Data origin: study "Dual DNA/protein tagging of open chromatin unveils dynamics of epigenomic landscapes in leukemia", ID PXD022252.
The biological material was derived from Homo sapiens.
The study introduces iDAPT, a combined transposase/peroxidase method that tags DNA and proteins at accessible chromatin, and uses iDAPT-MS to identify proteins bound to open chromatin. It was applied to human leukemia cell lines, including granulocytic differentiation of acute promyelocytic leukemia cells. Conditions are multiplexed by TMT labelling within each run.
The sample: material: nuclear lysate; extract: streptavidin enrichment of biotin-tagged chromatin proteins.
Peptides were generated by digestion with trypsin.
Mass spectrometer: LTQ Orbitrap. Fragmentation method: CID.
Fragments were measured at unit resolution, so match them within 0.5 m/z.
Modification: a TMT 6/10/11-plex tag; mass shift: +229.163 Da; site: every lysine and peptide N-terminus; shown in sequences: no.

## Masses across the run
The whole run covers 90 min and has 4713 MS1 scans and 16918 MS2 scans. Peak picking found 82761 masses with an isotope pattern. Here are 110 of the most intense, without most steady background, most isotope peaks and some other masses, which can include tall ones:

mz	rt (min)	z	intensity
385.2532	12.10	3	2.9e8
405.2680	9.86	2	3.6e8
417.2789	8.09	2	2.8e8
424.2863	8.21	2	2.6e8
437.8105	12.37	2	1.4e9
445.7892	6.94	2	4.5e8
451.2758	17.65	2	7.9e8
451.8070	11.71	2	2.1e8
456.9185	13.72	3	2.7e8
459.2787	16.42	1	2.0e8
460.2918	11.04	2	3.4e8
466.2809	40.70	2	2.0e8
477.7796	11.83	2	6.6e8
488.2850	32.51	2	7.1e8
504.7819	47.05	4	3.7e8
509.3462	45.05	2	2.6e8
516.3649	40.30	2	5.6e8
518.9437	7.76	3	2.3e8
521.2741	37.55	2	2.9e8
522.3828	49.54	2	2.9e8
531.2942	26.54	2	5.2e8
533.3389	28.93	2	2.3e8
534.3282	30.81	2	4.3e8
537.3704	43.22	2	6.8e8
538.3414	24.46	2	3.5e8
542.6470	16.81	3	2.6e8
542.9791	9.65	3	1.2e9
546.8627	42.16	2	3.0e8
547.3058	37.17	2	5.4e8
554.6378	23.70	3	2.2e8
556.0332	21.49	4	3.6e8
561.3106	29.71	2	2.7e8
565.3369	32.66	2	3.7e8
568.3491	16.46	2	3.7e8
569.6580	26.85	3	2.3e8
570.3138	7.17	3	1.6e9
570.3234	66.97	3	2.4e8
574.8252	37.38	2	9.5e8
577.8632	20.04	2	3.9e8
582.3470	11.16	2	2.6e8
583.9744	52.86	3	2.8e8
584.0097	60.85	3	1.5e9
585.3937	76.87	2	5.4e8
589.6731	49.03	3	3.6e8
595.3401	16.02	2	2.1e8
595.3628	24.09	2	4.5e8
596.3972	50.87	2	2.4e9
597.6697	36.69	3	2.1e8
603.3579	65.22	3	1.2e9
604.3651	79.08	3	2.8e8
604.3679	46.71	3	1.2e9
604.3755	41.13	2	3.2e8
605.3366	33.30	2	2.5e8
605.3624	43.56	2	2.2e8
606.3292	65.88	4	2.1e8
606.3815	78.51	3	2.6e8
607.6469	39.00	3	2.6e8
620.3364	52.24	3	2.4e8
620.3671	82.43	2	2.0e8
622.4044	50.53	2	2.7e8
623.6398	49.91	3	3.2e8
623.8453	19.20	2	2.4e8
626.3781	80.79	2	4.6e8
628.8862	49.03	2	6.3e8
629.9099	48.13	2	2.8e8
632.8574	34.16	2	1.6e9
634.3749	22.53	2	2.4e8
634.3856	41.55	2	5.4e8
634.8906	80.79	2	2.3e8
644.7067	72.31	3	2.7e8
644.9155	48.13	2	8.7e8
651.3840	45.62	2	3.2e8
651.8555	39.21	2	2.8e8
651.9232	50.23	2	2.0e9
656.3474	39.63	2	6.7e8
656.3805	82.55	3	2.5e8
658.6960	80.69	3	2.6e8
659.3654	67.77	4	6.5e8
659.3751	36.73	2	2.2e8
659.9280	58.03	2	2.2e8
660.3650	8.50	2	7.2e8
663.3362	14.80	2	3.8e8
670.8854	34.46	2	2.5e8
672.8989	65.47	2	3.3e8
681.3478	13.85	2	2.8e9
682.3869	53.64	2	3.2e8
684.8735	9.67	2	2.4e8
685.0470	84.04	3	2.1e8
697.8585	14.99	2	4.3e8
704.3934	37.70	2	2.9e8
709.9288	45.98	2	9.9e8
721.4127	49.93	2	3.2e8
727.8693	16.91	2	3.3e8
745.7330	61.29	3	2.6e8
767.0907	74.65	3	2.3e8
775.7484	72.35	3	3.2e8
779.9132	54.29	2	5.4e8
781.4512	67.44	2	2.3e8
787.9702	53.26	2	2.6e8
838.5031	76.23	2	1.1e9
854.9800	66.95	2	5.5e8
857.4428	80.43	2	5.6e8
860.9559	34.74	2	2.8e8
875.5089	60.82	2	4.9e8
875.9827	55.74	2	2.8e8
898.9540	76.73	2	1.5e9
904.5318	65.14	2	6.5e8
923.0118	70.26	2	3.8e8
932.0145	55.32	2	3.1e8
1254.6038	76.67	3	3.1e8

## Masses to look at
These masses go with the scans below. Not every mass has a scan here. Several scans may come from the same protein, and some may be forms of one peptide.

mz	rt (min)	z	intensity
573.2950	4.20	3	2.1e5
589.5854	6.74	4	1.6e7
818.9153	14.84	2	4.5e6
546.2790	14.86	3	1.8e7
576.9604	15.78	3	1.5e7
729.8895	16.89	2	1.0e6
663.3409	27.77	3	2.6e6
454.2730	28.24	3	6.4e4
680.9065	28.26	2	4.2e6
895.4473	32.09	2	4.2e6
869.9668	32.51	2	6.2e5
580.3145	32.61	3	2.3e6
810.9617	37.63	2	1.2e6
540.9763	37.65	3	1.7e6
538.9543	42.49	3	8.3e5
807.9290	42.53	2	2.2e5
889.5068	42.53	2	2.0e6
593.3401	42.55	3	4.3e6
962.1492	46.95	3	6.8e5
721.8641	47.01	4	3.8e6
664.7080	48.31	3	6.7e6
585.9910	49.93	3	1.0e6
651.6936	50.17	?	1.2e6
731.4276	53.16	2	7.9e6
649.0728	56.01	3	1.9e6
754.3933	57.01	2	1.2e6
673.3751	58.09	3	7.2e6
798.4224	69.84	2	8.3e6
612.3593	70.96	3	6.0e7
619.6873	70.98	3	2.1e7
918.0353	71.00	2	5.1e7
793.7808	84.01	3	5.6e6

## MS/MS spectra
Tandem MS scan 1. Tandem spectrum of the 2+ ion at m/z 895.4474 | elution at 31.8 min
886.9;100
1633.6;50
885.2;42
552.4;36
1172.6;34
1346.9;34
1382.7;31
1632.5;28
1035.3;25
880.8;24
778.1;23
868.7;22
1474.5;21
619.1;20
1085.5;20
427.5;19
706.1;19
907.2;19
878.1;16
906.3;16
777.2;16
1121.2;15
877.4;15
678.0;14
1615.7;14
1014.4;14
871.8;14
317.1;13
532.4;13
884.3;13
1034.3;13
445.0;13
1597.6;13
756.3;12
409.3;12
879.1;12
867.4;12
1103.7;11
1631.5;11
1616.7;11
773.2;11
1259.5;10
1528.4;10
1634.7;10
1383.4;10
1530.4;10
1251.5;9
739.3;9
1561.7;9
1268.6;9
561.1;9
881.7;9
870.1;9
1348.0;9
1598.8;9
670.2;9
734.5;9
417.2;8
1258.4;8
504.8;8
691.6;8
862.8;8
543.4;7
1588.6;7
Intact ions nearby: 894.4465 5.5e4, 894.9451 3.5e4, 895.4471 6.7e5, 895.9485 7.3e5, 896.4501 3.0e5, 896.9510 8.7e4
Sequences that fit:
1. SQSSSAEQSFLFSR (almost certain)
Source protein: Mitotic spindle assembly checkpoint protein MAD1 (MAD1L1, Q9Y6D9)
Fragment assignments: b4 = 619.1; b5 = 706.1; b7 = 906.3; b6 = 777.2; b9 = 1121.2; b13 = 1615.7; b1 = 317.1; y7 = 884.3; b8 = 1034.3; b2 = 445.0; b13-H2O = 1597.6; y6 = 756.3; b13 M+1 = 1616.7; b12 = 1528.4; y6-NH3 = 739.3; a2 = 417.2; y11 = 1258.4

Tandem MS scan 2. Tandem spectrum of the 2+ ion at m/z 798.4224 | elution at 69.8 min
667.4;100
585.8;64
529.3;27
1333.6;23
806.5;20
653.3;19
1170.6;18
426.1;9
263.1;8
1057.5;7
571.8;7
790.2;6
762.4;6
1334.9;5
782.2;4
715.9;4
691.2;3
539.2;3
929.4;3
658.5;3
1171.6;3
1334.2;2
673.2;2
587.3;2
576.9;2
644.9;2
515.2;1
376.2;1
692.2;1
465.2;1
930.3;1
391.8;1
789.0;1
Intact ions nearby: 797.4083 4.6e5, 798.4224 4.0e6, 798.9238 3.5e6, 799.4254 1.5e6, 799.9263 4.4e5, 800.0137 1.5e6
Sequences that fit:
1. QLSSHFQIYPF (almost certain)
Source protein: Ethanolaminephosphotransferase 1 (SELENOI, Q9C0D9)
Fragment assignments: y5 = 667.4; b8(2+) = 585.8; b7(2+) = 529.3; b9 = 1333.6; b8 = 1170.6; y3 = 426.1; y2 = 263.1; b7 = 1057.5; b5 = 782.2; b10(2+) = 715.9; y4 = 539.2; b6 = 929.4; b8 M+1 = 1171.6; b6 M+1 = 930.3

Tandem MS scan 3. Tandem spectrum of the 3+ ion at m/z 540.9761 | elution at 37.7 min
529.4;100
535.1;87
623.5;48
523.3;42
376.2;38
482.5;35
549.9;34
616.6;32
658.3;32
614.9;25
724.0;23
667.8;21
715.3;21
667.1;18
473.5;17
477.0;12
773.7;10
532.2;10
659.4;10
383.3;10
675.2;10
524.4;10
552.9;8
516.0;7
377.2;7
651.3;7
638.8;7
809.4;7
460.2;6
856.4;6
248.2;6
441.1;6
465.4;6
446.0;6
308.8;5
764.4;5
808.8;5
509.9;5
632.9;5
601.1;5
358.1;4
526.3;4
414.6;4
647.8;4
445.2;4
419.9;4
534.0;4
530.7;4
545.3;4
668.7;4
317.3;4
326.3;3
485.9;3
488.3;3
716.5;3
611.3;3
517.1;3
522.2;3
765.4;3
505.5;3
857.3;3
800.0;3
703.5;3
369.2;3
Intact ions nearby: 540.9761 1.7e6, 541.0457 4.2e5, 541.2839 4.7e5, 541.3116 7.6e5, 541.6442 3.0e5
Sequences that fit:
1. VMPTPTNQFK (almost certain)
Source protein: G2 and S phase-expressed protein 1 (GTSE1, Q9NYZ3)
Fragment assignments: a3 = 529.4; p-H2O(3+) = 535.1; b9(2+) = 623.5; y2 = 523.3; y1 = 376.2; y6(2+) = 482.5; b8(2+) = 549.9; b4 = 658.3; b7-H2O(2+) = 477.0; b4 M+1 = 659.4; y4(2+) = 383.3; y2 M+1 = 524.4; y1 M+1 = 377.2; y3 = 651.3; b2 = 460.2; b6 = 856.4; b6 M+1 = 857.3

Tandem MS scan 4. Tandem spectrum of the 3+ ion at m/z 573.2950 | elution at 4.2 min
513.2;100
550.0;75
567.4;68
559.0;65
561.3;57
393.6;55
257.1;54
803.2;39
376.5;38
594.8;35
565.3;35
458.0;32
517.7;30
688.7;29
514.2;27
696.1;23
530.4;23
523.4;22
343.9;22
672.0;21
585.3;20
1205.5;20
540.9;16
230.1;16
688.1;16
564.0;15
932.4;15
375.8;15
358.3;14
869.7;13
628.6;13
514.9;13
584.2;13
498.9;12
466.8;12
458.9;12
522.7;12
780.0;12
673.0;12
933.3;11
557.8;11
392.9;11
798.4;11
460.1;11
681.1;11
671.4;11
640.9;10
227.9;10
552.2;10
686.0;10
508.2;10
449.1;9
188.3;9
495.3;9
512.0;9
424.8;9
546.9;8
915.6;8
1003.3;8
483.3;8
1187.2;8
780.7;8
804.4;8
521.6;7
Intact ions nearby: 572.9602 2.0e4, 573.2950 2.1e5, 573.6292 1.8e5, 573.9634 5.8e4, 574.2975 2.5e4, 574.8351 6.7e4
Sequences that fit:
1. QGDSADETTAHK (almost certain)
Source protein: CKLF-like MARVEL transmembrane domain-containing protein 3 (CMTM3, Q96MX0)
Fragment assignments: y2 = 513.2; b9-H2O(2+) = 559.0; y5(2+) or b6-H2O(2+) = 393.6; y2(2+) = 257.1; b6 = 803.2; y1 = 376.5; y9(2+) = 594.8; b7-H2O(2+) or y6(2+) = 458.0; b8(2+) = 517.7; y2 M+1 = 514.2; b3 = 530.4; b11(2+) or y11-H2O(2+) = 672.0; b10 = 1205.5; b7 = 932.4; b1 = 358.3; y3 = 584.2; b7(2+) = 466.8; y11(2+) = 681.1; b8-H2O(2+) = 508.2; y2-H2O = 495.3; y6 = 915.6; b6 M+1 = 804.4

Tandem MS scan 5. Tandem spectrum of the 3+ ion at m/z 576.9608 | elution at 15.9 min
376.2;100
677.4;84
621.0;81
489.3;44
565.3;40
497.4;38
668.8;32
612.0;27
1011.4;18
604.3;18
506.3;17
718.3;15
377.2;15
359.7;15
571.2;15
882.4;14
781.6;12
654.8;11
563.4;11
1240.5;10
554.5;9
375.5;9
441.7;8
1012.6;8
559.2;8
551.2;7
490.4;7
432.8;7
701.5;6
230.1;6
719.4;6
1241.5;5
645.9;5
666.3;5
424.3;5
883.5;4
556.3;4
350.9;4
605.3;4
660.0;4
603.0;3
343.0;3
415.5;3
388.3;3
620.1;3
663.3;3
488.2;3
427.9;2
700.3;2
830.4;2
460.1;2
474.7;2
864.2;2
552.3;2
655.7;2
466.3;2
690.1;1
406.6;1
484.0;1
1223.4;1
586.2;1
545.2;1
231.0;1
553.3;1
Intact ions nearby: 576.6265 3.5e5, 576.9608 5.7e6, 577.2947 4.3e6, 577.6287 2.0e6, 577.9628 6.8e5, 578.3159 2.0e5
Sequences that fit:
1. SAYDDTENDLK (almost certain)
Source protein: Transport and Golgi organization protein 1 homolog (MIA3, Q5JRA6)
Fragment assignments: y1 = 376.2; b10(2+) = 677.4; b9(2+) = 621.0; y2 = 489.3; b7-H2O(2+) = 497.4; b10-H2O(2+) = 668.8; b7 = 1011.4; y3 = 604.3; b7(2+) = 506.3; y4 = 718.3; y1 M+1 = 377.2; y4(2+) = 359.7; p-H2O(3+) = 571.2; b6 = 882.4; b8(2+) = 563.4; b9 = 1240.5; b6(2+) = 441.7; b7 M+1 = 1012.6; b3 = 551.2; y2 M+1 = 490.4; b6-H2O(2+) = 432.8; y4 M+1 = 719.4; b9 M+1 = 1241.5; b4 = 666.3; y5(2+) = 424.3; b6 M+1 = 883.5; y3 M+1 = 605.3; b2 = 388.3; y4-H2O = 700.3; y5-NH3 = 830.4; b3 M+1 = 552.3

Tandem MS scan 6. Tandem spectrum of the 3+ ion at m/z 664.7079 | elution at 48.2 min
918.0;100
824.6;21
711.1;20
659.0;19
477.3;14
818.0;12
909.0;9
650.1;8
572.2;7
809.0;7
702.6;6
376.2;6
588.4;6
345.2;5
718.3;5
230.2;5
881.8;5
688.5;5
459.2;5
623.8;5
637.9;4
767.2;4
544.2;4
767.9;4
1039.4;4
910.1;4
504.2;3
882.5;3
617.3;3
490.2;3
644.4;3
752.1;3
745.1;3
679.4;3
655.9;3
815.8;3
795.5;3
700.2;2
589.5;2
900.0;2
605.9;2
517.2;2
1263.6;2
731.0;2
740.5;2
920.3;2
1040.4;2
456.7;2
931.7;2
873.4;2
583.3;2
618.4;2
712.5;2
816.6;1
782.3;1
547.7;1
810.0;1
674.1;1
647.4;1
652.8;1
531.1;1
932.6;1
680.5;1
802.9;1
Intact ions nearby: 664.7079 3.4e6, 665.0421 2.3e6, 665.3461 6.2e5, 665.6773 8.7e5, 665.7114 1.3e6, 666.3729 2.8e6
Sequences that fit:
1. DNLPLQENVTIQK with a sodium ion in place of a proton (+21.982 Da) (unlocalised) (highly likely)
Source protein: Kinesin-like protein KIF2C (KIF2C, Q99661)
Fragment assignments: y12(2+) = 824.6; y10(2+) = 711.1; p-H2O(3+) = 659.0; b3 = 572.2; b12(2+) = 809.0; y1 = 376.2; b8(2+) = 588.4; b1 = 345.2; y4 = 718.3; b10(2+) = 688.5; b2 = 459.2; b9(2+) = 637.9; y11(2+) = 767.9; y2 = 504.2; y3 = 617.3; b10-H2O(2+) = 679.4; y3 M+1 = 618.4

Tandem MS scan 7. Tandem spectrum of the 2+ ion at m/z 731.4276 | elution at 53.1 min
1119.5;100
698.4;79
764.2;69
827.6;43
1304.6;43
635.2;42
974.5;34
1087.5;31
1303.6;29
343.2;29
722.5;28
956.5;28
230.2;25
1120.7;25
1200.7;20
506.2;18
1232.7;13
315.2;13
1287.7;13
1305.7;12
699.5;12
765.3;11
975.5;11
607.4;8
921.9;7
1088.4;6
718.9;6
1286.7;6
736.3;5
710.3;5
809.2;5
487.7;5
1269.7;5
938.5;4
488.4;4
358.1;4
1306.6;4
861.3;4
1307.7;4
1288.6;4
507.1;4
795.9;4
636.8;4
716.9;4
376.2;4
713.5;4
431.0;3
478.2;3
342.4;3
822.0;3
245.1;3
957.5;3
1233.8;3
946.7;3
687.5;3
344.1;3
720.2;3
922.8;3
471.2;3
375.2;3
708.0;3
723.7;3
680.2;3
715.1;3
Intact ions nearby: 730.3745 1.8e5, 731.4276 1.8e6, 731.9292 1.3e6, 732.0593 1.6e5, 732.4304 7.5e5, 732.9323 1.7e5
Sequences that fit:
1. IYEEPIILSR (almost certain)
Source protein: DNA repair and recombination protein RAD54B (RAD54B, Q9Y620)
Fragment assignments: y9 = 1119.5; y6 = 698.4; b4 = 764.2; y7 = 827.6; b3 = 635.2; b6 = 974.5; b7 = 1087.5; b1 = 343.2; p-H2O(2+) = 722.5; y8 = 956.5; y9 M+1 = 1120.7; b8 = 1200.7; b2 = 506.2; a1 = 315.2; b9 = 1287.7; y6 M+1 = 699.5; b4 M+1 = 765.3; b6 M+1 = 975.5; a3 = 607.4; b7 M+1 = 1088.4; a4 = 736.3; b9-H2O = 1269.7; y8-H2O = 938.5; y3-NH3 = 358.1; b5 = 861.3; b9 M+1 = 1288.6; b2 M+1 = 507.1; a2 = 478.2; y2-NH3 = 245.1; y8 M+1 = 957.5; y4-NH3 = 471.2; y3 = 375.2

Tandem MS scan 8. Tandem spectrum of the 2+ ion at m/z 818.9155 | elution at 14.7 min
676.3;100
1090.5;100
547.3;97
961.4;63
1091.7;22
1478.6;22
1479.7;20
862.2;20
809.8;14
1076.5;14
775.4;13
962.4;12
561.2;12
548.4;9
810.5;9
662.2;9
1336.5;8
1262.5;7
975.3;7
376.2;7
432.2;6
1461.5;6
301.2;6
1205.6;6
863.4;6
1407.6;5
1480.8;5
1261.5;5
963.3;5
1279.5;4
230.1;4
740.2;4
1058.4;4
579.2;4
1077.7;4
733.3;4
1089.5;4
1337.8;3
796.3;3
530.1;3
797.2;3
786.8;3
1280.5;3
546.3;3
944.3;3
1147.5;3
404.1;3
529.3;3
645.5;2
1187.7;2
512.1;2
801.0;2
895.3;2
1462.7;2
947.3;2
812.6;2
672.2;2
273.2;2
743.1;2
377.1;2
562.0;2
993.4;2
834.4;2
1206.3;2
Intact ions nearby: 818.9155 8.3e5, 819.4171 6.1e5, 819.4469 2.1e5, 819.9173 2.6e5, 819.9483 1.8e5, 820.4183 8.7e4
Sequences that fit:
1. AMEDGEIDGNK (almost certain)
Source protein: Nucleolin (NCL, P19338)
Fragment assignments: b4 = 676.3; b8 = 1090.5; y3 = 547.3; y7 = 961.4; b8 M+1 = 1091.7; b6 = 862.2; p-H2O(2+) = 809.8; y8 = 1076.5; y5 = 775.4; y7 M+1 = 962.4; b3 = 561.2; y3 M+1 = 548.4; y4 = 662.2; y10 = 1336.5; b7 = 975.3; y1 = 376.2; b2 = 432.2; b1 = 301.2; y9 = 1205.6; b6 M+1 = 863.4; b10 = 1261.5; y8 M+1 = 1077.7; b5 = 733.3; b9 = 1147.5; a2 = 404.1; y3-H2O = 529.3; a1 = 273.2; y1 M+1 = 377.1; b3 M+1 = 562.0; a6 = 834.4

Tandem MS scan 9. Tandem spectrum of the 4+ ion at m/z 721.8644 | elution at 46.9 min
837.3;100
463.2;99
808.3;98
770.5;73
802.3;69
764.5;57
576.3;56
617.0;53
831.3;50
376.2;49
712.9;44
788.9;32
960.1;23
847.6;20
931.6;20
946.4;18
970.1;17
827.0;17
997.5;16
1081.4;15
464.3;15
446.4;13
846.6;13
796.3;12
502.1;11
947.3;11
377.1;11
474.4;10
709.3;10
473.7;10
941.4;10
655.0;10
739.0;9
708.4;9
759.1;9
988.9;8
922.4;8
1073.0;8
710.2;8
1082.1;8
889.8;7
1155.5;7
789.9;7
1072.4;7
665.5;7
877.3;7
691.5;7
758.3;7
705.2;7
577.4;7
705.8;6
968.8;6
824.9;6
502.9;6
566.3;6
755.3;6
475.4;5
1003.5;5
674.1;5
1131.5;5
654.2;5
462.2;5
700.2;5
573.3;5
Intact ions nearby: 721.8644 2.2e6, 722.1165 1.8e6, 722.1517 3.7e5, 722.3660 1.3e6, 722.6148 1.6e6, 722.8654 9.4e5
Sequences that fit:
1. AMQGTEVGQTDQTDSTGGPAFLSK (almost certain)
Source protein: Transport and Golgi organization protein 1 homolog (MIA3, Q5JRA6)
Fragment assignments: b14-H2O(2+) = 837.3; y2 = 463.2; y3 = 576.3; b10(2+) = 617.0; y1 = 376.2; b13(2+) = 788.9; b17-H2O(2+) = 960.1; b7 = 946.4; y17(2+) = 970.1; y14(2+) = 827.0; b18(2+) = 997.5; b20(2+) = 1081.4; y2 M+1 = 464.3; y6(2+) = 446.4; b14(2+) = 846.6; b7 M+1 = 947.3; y1 M+1 = 377.1; b7(2+) = 473.7; y16(2+) = 941.4; y11(2+) = 655.0; b15(2+) = 889.8; b20-H2O(2+) = 1072.4; y15(2+) = 877.3; y3 M+1 = 577.4; y12(2+) = 705.8; b17(2+) = 968.8; b8 = 1003.5; b9 = 1131.5

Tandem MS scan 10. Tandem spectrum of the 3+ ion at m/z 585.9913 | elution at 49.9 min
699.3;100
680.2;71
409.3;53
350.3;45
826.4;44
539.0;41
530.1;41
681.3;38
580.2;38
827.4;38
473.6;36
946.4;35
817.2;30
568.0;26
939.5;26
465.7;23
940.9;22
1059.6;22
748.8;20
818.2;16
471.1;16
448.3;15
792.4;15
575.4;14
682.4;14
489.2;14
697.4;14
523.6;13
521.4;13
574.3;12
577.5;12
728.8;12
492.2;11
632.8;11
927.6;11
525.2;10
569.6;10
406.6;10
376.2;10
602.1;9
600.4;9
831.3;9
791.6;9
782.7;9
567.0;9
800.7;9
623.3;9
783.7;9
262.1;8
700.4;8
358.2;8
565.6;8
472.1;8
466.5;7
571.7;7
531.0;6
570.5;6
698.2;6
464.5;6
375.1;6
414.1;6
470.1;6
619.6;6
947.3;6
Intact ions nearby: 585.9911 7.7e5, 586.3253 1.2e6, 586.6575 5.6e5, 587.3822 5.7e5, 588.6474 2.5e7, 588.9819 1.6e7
Sequences that fit:
1. QILIELHGMTSER (almost certain)
Source protein: Integrator complex subunit 8 (INTS8, Q75QN2)
Fragment assignments: y6 = 680.2; y7(2+) = 409.3; b5 = 826.4; b7(2+) = 539.0; y9(2+) = 530.1; y6 M+1 = 681.3; p-H2O(3+) = 580.2; y7 = 817.2; b6 = 939.5; y8(2+) = 465.7; y7 M+1 = 818.2; b2 = 471.1; b4 = 697.4; y4 = 492.2; b9(2+) = 632.8; b12(2+) = 791.6; y5 = 623.3; b1 = 358.2; b4 M+1 = 698.2; b6(2+) = 470.1

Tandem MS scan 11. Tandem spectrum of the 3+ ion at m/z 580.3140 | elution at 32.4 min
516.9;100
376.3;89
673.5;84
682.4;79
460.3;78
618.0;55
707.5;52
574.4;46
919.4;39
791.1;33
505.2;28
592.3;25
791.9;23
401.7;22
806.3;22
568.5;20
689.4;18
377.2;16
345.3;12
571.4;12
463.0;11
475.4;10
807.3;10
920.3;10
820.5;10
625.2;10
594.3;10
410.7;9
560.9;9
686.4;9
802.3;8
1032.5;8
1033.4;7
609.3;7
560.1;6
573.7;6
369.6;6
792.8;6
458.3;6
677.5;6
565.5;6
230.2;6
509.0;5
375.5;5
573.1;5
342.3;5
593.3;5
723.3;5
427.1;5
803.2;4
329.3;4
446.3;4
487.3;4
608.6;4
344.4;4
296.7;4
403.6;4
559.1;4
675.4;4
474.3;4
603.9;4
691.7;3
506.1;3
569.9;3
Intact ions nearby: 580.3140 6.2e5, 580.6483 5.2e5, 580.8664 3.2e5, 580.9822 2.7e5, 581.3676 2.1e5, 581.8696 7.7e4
Sequences that fit:
1. QETSMILDSEK (almost certain)
Source protein: Transport and Golgi organization protein 1 homolog (MIA3, Q5JRA6)
Fragment assignments: b7(2+) = 516.9; y1 = 376.3; b10-H2O(2+) = 673.5; b10(2+) = 682.4; b6(2+) = 460.3; b9(2+) = 618.0; y4 = 707.5; b6 = 919.4; y2 = 505.2; y3 = 592.3; y5-H2O(2+) = 401.7; b5 = 806.3; y4-H2O = 689.4; y1 M+1 = 377.2; b5 M+1 = 807.3; b6 M+1 = 920.3; y5 = 820.5; y5(2+) = 410.7; b7 = 1032.5; y3 M+1 = 593.3; y3(2+) = 296.7; b4 = 675.4; y2 M+1 = 506.1

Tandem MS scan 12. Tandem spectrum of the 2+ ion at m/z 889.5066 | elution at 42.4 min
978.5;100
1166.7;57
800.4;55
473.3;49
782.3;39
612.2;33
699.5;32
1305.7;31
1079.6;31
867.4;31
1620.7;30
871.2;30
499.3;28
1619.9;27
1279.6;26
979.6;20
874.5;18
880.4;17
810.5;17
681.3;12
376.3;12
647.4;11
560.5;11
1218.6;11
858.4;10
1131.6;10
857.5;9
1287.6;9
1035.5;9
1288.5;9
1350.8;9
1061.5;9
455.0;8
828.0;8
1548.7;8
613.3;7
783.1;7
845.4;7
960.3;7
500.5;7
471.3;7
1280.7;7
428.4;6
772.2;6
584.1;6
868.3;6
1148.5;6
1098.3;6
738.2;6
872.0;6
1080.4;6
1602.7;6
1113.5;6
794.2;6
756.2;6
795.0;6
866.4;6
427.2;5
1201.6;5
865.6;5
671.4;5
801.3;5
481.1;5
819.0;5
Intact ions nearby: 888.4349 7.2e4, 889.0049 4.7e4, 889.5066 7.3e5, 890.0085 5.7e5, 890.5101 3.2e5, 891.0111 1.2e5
Sequences that fit:
1. PTALSTPSFSSPK (almost certain)
Source protein: MORC family CW-type zinc finger protein 3 (MORC3, Q14149)
Fragment assignments: y7 = 978.5; y9 = 1166.7; b6 = 800.4; y2 = 473.3; b4 = 612.2; b5 = 699.5; b11 = 1305.7; y8 = 1079.6; b3 = 499.3; y10 = 1279.6; y7 M+1 = 979.6; p-H2O(2+) = 880.4; b5-H2O = 681.3; y1 = 376.3; y4 = 647.4; y3 = 560.5; b10 = 1218.6; b9 = 1131.6; b11-H2O = 1287.6; b11-H2O M+1 = 1288.5; y11 = 1350.8; y8-H2O = 1061.5; b4 M+1 = 613.3; b3 M+1 = 500.5; a3 = 471.3; y10 M+1 = 1280.7; b2 = 428.4; y9-H2O = 1148.5; b9-H2O = 1113.5; b10-NH3 = 1201.6; a5 = 671.4; b6 M+1 = 801.3

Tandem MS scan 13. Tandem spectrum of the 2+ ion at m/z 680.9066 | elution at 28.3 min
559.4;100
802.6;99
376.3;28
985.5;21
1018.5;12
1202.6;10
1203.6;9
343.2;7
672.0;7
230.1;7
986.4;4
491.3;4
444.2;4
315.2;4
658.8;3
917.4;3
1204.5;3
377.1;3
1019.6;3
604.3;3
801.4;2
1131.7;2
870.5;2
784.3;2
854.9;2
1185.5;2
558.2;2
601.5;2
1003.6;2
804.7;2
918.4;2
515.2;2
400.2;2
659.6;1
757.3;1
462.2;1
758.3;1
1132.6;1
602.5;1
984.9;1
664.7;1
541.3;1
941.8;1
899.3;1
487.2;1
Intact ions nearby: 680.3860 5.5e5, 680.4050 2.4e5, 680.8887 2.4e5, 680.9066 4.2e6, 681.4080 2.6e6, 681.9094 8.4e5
Sequences that fit:
1. ITDPTIDK (almost certain)
Source protein: Lysine-specific histone demethylase 2 (KDM1B, Q8NB78)
Fragment assignments: b3 = 559.4; y5 = 802.6; y1 = 376.3; b7 = 985.5; y7 = 1018.5; b1 = 343.2; p-H2O(2+) = 672.0; b7 M+1 = 986.4; y2 = 491.3; b2 = 444.2; a1 = 315.2; y6 = 917.4; y1 M+1 = 377.1; y7 M+1 = 1019.6; y3 = 604.3; b6 = 870.5; y6 M+1 = 918.4; b3-H2O = 541.3

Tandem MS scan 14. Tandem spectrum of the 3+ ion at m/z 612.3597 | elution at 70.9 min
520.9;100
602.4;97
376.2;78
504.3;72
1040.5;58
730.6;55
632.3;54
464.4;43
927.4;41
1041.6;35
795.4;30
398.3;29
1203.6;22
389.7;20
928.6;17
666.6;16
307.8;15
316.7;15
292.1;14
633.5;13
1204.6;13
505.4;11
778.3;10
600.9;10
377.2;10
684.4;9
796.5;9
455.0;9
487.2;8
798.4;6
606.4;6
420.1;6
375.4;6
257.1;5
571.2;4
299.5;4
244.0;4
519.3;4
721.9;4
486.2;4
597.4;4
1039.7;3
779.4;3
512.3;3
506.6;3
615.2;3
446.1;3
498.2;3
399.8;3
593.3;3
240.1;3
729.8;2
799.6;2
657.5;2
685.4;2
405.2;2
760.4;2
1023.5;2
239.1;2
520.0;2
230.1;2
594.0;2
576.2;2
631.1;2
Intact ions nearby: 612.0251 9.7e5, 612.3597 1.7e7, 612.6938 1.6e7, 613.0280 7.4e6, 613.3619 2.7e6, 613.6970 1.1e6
Sequences that fit:
1. VEILNELYQQK (almost certain)
Source protein: Transport and Golgi organization protein 1 homolog (MIA3, Q5JRA6)
Fragment assignments: b7(2+) = 520.9; b8(2+) = 602.4; y1 = 376.2; y2 = 504.3; b7 = 1040.5; b10(2+) = 730.6; y3 = 632.3; b6(2+) = 464.4; b6 = 927.4; b7 M+1 = 1041.6; y4 = 795.4; y4(2+) = 398.3; b8 = 1203.6; b6 M+1 = 928.6; b9(2+) = 666.6; y3(2+) = 316.7; b8 M+1 = 1204.6; y2 M+1 = 505.4; y4-NH3 = 778.3; y1 M+1 = 377.2; b4 = 684.4; y4 M+1 = 796.5; y5(2+) = 455.0; y2-NH3 = 487.2; b5 = 798.4; b3 = 571.2; y6(2+) = 519.3; y2-H2O = 486.2; y4-NH3 M+1 = 779.4; y3-NH3 = 615.2; b5(2+) = 399.8; b8-H2O(2+) = 593.3; b5 M+1 = 799.6; b4 M+1 = 685.4; b7-NH3 = 1023.5

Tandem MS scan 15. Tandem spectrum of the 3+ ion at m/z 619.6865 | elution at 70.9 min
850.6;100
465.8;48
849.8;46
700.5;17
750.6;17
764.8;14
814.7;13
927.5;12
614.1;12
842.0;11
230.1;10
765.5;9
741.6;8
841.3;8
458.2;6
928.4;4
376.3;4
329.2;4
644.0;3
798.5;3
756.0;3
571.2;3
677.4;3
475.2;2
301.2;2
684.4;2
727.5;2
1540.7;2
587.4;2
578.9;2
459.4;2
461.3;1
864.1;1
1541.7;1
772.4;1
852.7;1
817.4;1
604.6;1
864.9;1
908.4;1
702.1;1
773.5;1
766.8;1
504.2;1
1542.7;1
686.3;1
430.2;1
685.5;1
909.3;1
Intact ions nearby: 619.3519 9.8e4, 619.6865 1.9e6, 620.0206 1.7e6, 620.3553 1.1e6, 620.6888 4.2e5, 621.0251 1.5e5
Sequences that fit: unidentified

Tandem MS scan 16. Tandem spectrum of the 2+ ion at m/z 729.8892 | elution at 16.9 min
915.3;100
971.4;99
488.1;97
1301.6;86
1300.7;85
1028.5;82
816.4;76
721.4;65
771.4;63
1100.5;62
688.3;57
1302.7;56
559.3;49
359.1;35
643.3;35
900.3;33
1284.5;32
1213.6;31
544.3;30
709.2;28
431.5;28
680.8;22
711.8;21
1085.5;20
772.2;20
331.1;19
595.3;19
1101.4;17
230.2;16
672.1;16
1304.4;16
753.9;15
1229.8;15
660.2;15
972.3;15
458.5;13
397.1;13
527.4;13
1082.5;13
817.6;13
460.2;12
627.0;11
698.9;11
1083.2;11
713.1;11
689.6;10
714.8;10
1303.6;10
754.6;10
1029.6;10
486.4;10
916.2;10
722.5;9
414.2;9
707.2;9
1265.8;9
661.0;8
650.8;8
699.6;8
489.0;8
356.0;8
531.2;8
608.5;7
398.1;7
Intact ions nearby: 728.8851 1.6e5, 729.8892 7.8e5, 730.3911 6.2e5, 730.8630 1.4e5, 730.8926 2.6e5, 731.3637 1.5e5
Sequences that fit:
1. EEAEQVLGQAR (almost certain)
Source protein: Dystrophin (DMD, P11532)
Fragment assignments: b6 = 915.3; y9 = 971.4; b2 = 488.1; b7 = 1028.5; b5 = 816.4; y7 = 771.4; y10 = 1100.5; b4 = 688.3; b3 = 559.3; b1 = 359.1; y6 = 643.3; y8 = 900.3; b10 = 1284.5; b9 = 1213.6; y5 = 544.3; b8 = 1085.5; y7 M+1 = 772.2; a1 = 331.1; y10 M+1 = 1101.4; a4 = 660.2; y9 M+1 = 972.3; y10-H2O = 1082.5; a2 = 460.2; b7 M+1 = 1029.6; y9(2+) = 486.4; b6 M+1 = 916.2; y4-NH3 = 414.2; b2 M+1 = 489.0; a3 = 531.2

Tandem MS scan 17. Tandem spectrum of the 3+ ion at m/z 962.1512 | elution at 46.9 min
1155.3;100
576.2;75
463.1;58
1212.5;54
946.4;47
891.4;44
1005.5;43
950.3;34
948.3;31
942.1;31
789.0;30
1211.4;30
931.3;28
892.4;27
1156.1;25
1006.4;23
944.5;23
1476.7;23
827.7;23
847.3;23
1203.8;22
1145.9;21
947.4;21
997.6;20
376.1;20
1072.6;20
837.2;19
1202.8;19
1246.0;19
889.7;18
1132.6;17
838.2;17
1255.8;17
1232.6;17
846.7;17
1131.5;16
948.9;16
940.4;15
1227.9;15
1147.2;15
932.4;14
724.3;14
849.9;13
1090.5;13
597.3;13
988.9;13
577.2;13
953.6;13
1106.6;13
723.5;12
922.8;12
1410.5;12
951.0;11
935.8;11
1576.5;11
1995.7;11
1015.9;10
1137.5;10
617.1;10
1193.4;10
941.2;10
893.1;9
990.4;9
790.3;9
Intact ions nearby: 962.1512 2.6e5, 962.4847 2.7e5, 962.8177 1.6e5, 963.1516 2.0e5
Same neutral mass as scan 9, in a different charge state and at about the same time. Shared peaks include scan 9's b9, b13(2+), b14(2+), b15(2+), b18(2+), y1, y2 and y3.
Sequences that fit:
1. AMQGTEVGQTDQTDSTGGPAFLSK (almost certain)
Source protein: Transport and Golgi organization protein 1 homolog (MIA3, Q5JRA6)
Fragment assignments: b21(2+) = 1155.3; y3 = 576.2; y2 = 463.1; b7 = 946.4; y6 = 891.4; y8 = 1005.5; y7 = 948.3; b13(2+) = 789.0; b22(2+) = 1211.4; b16-H2O(2+) or y7-NH3 = 931.3; y6 M+1 = 892.4; y8 M+1 = 1006.4; b6 = 847.3; b21-H2O(2+) = 1145.9; b7 M+1 = 947.4; b18(2+) = 997.6; y1 = 376.1; b14-H2O(2+) = 837.2; b23-H2O(2+) = 1246.0; b15(2+) = 889.7; b10 = 1232.6; b14(2+) = 846.7; b9 = 1131.5; b16(2+) = 940.4; y10(2+) = 597.3; y3 M+1 = 577.2; y9 = 1106.6; b13 = 1576.5; b4 = 617.1; y10 = 1193.4

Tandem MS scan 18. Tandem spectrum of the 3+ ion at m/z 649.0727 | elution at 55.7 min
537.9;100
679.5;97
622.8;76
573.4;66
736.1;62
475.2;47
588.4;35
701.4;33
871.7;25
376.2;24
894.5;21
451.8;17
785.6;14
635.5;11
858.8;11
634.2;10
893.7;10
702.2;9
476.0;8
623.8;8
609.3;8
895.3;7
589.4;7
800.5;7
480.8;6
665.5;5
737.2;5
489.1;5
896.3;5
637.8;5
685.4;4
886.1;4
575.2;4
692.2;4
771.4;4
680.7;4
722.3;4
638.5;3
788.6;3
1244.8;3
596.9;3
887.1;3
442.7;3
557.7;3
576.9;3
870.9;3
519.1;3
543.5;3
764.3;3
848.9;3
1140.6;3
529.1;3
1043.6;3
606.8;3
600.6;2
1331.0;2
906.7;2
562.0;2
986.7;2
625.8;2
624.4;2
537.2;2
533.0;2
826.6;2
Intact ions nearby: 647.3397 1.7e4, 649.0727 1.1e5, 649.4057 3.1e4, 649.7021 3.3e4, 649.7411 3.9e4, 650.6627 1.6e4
Sequences that fit:
1. KWEGDAVLIVK (almost certain)
Source protein: DNA repair and recombination protein RAD54B (RAD54B, Q9Y620)
Fragment assignments: b5(2+) = 537.9; b8(2+) = 679.5; b7(2+) = 622.8; b6(2+) = 573.4; b9(2+) = 736.1; y2 = 475.2; y3 = 588.4; y4 = 701.4; y6 = 871.7; y1 = 376.2; b3(2+) = 451.8; b10(2+) = 785.6; y2 M+1 = 476.0; y3 M+1 = 589.4; y5 = 800.5; y8 = 1043.6; y7 = 986.7

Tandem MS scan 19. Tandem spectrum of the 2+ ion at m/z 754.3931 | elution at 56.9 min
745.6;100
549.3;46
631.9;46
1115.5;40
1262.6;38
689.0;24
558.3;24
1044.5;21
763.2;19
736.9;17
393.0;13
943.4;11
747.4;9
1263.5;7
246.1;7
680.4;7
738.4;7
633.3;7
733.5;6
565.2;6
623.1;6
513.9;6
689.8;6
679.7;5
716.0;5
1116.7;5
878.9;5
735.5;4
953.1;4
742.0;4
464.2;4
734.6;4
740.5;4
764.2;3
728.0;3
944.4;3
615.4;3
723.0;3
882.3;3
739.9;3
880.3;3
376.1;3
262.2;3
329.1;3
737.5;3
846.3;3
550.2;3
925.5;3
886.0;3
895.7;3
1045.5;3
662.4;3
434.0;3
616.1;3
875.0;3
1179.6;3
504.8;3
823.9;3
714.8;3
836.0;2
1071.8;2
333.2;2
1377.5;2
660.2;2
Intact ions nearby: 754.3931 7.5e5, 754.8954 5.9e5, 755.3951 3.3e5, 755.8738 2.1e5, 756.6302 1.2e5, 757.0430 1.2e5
Sequences that fit:
1. VEGTEPTTAFNL (almost certain)
Source protein: Nucleolin (NCL, P19338)
Fragment assignments: p-H2O(2+) = 745.6; b9 = 1115.5; b10 = 1262.6; b8 = 1044.5; y7 = 763.2; y3 = 393.0; b7 = 943.4; b10 M+1 = 1263.5; y2 = 246.1; y5 = 565.2; b9 M+1 = 1116.7; y4 = 464.2; y7 M+1 = 764.2; b7 M+1 = 944.4; y3-NH3 = 376.1; b1 = 329.1; b7-H2O = 925.5; b8 M+1 = 1045.5; y11 = 1179.6

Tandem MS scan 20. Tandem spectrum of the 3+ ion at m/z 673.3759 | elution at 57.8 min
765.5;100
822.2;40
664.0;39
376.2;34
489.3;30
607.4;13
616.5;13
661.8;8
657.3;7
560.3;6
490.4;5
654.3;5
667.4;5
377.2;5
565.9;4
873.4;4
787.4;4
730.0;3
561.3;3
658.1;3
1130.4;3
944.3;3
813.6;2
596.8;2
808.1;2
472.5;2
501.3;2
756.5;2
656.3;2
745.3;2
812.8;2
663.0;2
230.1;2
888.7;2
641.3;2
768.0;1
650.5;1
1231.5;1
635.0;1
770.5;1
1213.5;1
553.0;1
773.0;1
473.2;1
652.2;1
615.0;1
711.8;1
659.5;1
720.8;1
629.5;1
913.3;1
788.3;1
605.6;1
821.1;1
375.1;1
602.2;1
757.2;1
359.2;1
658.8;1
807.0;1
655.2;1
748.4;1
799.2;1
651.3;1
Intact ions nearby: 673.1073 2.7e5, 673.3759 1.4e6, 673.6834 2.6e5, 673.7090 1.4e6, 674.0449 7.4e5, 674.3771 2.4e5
Sequences that fit:
1. EDSLAQAGETINALK (almost certain)
Source protein: Mitotic spindle assembly checkpoint protein MAD1 (MAD1L1, Q9Y6D9)
Fragment assignments: b13(2+) = 765.5; b14(2+) = 822.2; b11-H2O(2+) or y11-H2O(2+) = 664.0; y1 = 376.2; y2 = 489.3; b10-H2O(2+) = 607.4; b10(2+) = 616.5; y3 = 560.3; y2 M+1 = 490.4; p-H2O(3+) = 667.4; y1 M+1 = 377.2; b9(2+) = 565.9; b6 = 873.4; y5 = 787.4; b9 = 1130.4; b7 = 944.3; b7(2+) = 472.5; y5 M+1 = 788.3

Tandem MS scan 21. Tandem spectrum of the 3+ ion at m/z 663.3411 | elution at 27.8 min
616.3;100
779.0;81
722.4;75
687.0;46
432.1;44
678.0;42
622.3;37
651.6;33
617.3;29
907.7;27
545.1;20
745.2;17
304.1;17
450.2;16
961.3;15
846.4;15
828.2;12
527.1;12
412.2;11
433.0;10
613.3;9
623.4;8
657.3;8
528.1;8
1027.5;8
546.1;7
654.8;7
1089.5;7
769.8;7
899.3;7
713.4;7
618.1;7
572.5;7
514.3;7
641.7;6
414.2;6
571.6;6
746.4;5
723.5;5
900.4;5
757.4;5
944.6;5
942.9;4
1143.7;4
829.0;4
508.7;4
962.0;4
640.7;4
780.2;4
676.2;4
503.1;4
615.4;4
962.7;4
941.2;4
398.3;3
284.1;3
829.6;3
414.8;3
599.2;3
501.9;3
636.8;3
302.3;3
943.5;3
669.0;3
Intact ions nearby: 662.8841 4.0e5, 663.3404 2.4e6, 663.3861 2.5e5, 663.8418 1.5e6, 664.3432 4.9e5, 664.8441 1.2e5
Sequences that fit:
1. ATTLPDAQDTEALQER (almost certain)
Source protein: C2 domain-containing protein 3 (C2CD3, Q4AC94)
Fragment assignments: y5 or b4 = 616.3; b13(2+) = 779.0; b12(2+) = 722.4; y12(2+) or b11(2+) = 687.0; y3 = 432.1; b10(2+) = 622.3; b15(2+) = 907.7; y4 or y9(2+) = 545.1; y6 = 745.2; y2 = 304.1; b7(2+) = 450.2; y8 = 961.3; y7 = 846.4; b6 or y7-H2O = 828.2; y3 M+1 = 433.0; b10-H2O(2+) = 613.3; p-H2O(3+) = 657.3; b8 = 1027.5; y9 = 1089.5; b13-H2O(2+) = 769.8; b8(2+) = 514.3; y3-H2O = 414.2

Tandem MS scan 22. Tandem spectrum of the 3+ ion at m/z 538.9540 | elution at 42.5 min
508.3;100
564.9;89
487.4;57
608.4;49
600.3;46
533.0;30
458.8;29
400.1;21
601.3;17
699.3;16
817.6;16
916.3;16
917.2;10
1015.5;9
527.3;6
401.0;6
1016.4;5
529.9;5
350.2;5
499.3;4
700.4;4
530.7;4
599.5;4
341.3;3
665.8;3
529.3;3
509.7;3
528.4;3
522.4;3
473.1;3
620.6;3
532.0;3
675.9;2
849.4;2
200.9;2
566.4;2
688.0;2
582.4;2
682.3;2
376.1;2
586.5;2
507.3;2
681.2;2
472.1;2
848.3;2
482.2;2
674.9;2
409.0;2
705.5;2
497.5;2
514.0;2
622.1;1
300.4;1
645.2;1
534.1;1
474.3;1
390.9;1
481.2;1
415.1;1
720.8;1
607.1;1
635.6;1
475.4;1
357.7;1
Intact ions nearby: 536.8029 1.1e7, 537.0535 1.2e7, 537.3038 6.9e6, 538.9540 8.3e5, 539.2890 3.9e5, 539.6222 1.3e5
Sequences that fit:
1. EDDLDVVLSPQR (almost certain)
Source protein: Eukaryotic translation initiation factor 4E transporter (EIF4ENIF1, Q9NRA8)
Fragment assignments: b7(2+) = 508.3; b8(2+) = 564.9; y4 = 487.4; b9(2+) = 608.4; y5 = 600.3; p-H2O(3+) = 533.0; b6(2+) = 458.8; y3 = 400.1; y5 M+1 = 601.3; y6 = 699.3; b5 = 817.6; b6 = 916.3; b6 M+1 = 917.2; b7 = 1015.5; y3 M+1 = 401.0; b7 M+1 = 1016.4; y6(2+) = 350.2; b7-H2O(2+) = 499.3; y6 M+1 = 700.4; y6-H2O(2+) = 341.3; y5-H2O = 582.4

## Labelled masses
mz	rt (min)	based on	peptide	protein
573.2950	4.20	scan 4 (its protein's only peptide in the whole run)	QGDSADETTAHK	CMTM3 (rests on one peptide)
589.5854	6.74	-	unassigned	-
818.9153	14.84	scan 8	AMEDGEIDGNK	NCL
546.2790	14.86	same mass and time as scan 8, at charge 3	AMEDGEIDGNK	NCL
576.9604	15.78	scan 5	SAYDDTENDLK	MIA3
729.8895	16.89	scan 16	EEAEQVLGQAR	DMD
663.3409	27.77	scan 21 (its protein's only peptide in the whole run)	ATTLPDAQDTEALQER	C2CD3 (rests on one peptide)
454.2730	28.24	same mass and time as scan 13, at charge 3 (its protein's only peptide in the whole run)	ITDPTIDK	KDM1B (rests on one peptide)
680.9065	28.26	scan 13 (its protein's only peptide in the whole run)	ITDPTIDK	KDM1B (rests on one peptide)
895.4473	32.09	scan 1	SQSSSAEQSFLFSR	MAD1L1
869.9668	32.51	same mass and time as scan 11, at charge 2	QETSMILDSEK	MIA3
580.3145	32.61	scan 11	QETSMILDSEK	MIA3
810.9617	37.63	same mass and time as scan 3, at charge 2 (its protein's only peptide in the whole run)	VMPTPTNQFK	GTSE1 (rests on one peptide)
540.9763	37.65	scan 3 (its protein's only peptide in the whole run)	VMPTPTNQFK	GTSE1 (rests on one peptide)
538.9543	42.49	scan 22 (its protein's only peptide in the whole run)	EDDLDVVLSPQR	EIF4ENIF1 (rests on one peptide)
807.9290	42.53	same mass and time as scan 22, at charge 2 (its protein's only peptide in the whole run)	EDDLDVVLSPQR	EIF4ENIF1 (rests on one peptide)
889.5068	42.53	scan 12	PTALSTPSFSSPK	MORC3
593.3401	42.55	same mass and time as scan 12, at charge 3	PTALSTPSFSSPK	MORC3
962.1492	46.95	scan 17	AMQGTEVGQTDQTDSTGGPAFLSK	MIA3
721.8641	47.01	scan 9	AMQGTEVGQTDQTDSTGGPAFLSK	MIA3
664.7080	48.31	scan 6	DNLPLQENVTIQK, carrying a sodium ion in place of a proton (+21.982 Da) at an undetermined site	KIF2C
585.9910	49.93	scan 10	QILIELHGMTSER	INTS8
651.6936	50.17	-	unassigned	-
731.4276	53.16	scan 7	IYEEPIILSR	RAD54B
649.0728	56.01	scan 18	KWEGDAVLIVK	RAD54B
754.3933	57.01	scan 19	VEGTEPTTAFNL	NCL
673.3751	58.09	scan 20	EDSLAQAGETINALK	MAD1L1
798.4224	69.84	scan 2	QLSSHFQIYPF	SELENOI
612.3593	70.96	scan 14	VEILNELYQQK	MIA3
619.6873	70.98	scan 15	unassigned	-
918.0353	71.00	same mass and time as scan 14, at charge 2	VEILNELYQQK	MIA3
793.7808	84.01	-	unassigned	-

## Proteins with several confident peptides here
- Scans 1 and 20: 2 peptides of Mitotic spindle assembly checkpoint protein MAD1 (MAD1L1, Q9Y6D9). These scans cover residues 149-163 and 482-495 of its 718 residues.
- Scans 5, 9, 11, 14 and 17: 4 peptides of Transport and Golgi organization protein 1 homolog (MIA3, Q5JRA6). These scans cover residues 519-529, 696-719, 780-790 and 1520-1530 of its 1907 residues.
- Scans 7 and 18: 2 peptides of DNA repair and recombination protein RAD54B (RAD54B, Q9Y620). These scans cover residues 140-150 and 491-500 of its 910 residues.
- Scans 8 and 19: 2 peptides of Nucleolin (NCL, P19338). These scans cover residues 298-309 and 629-639 of its 710 residues.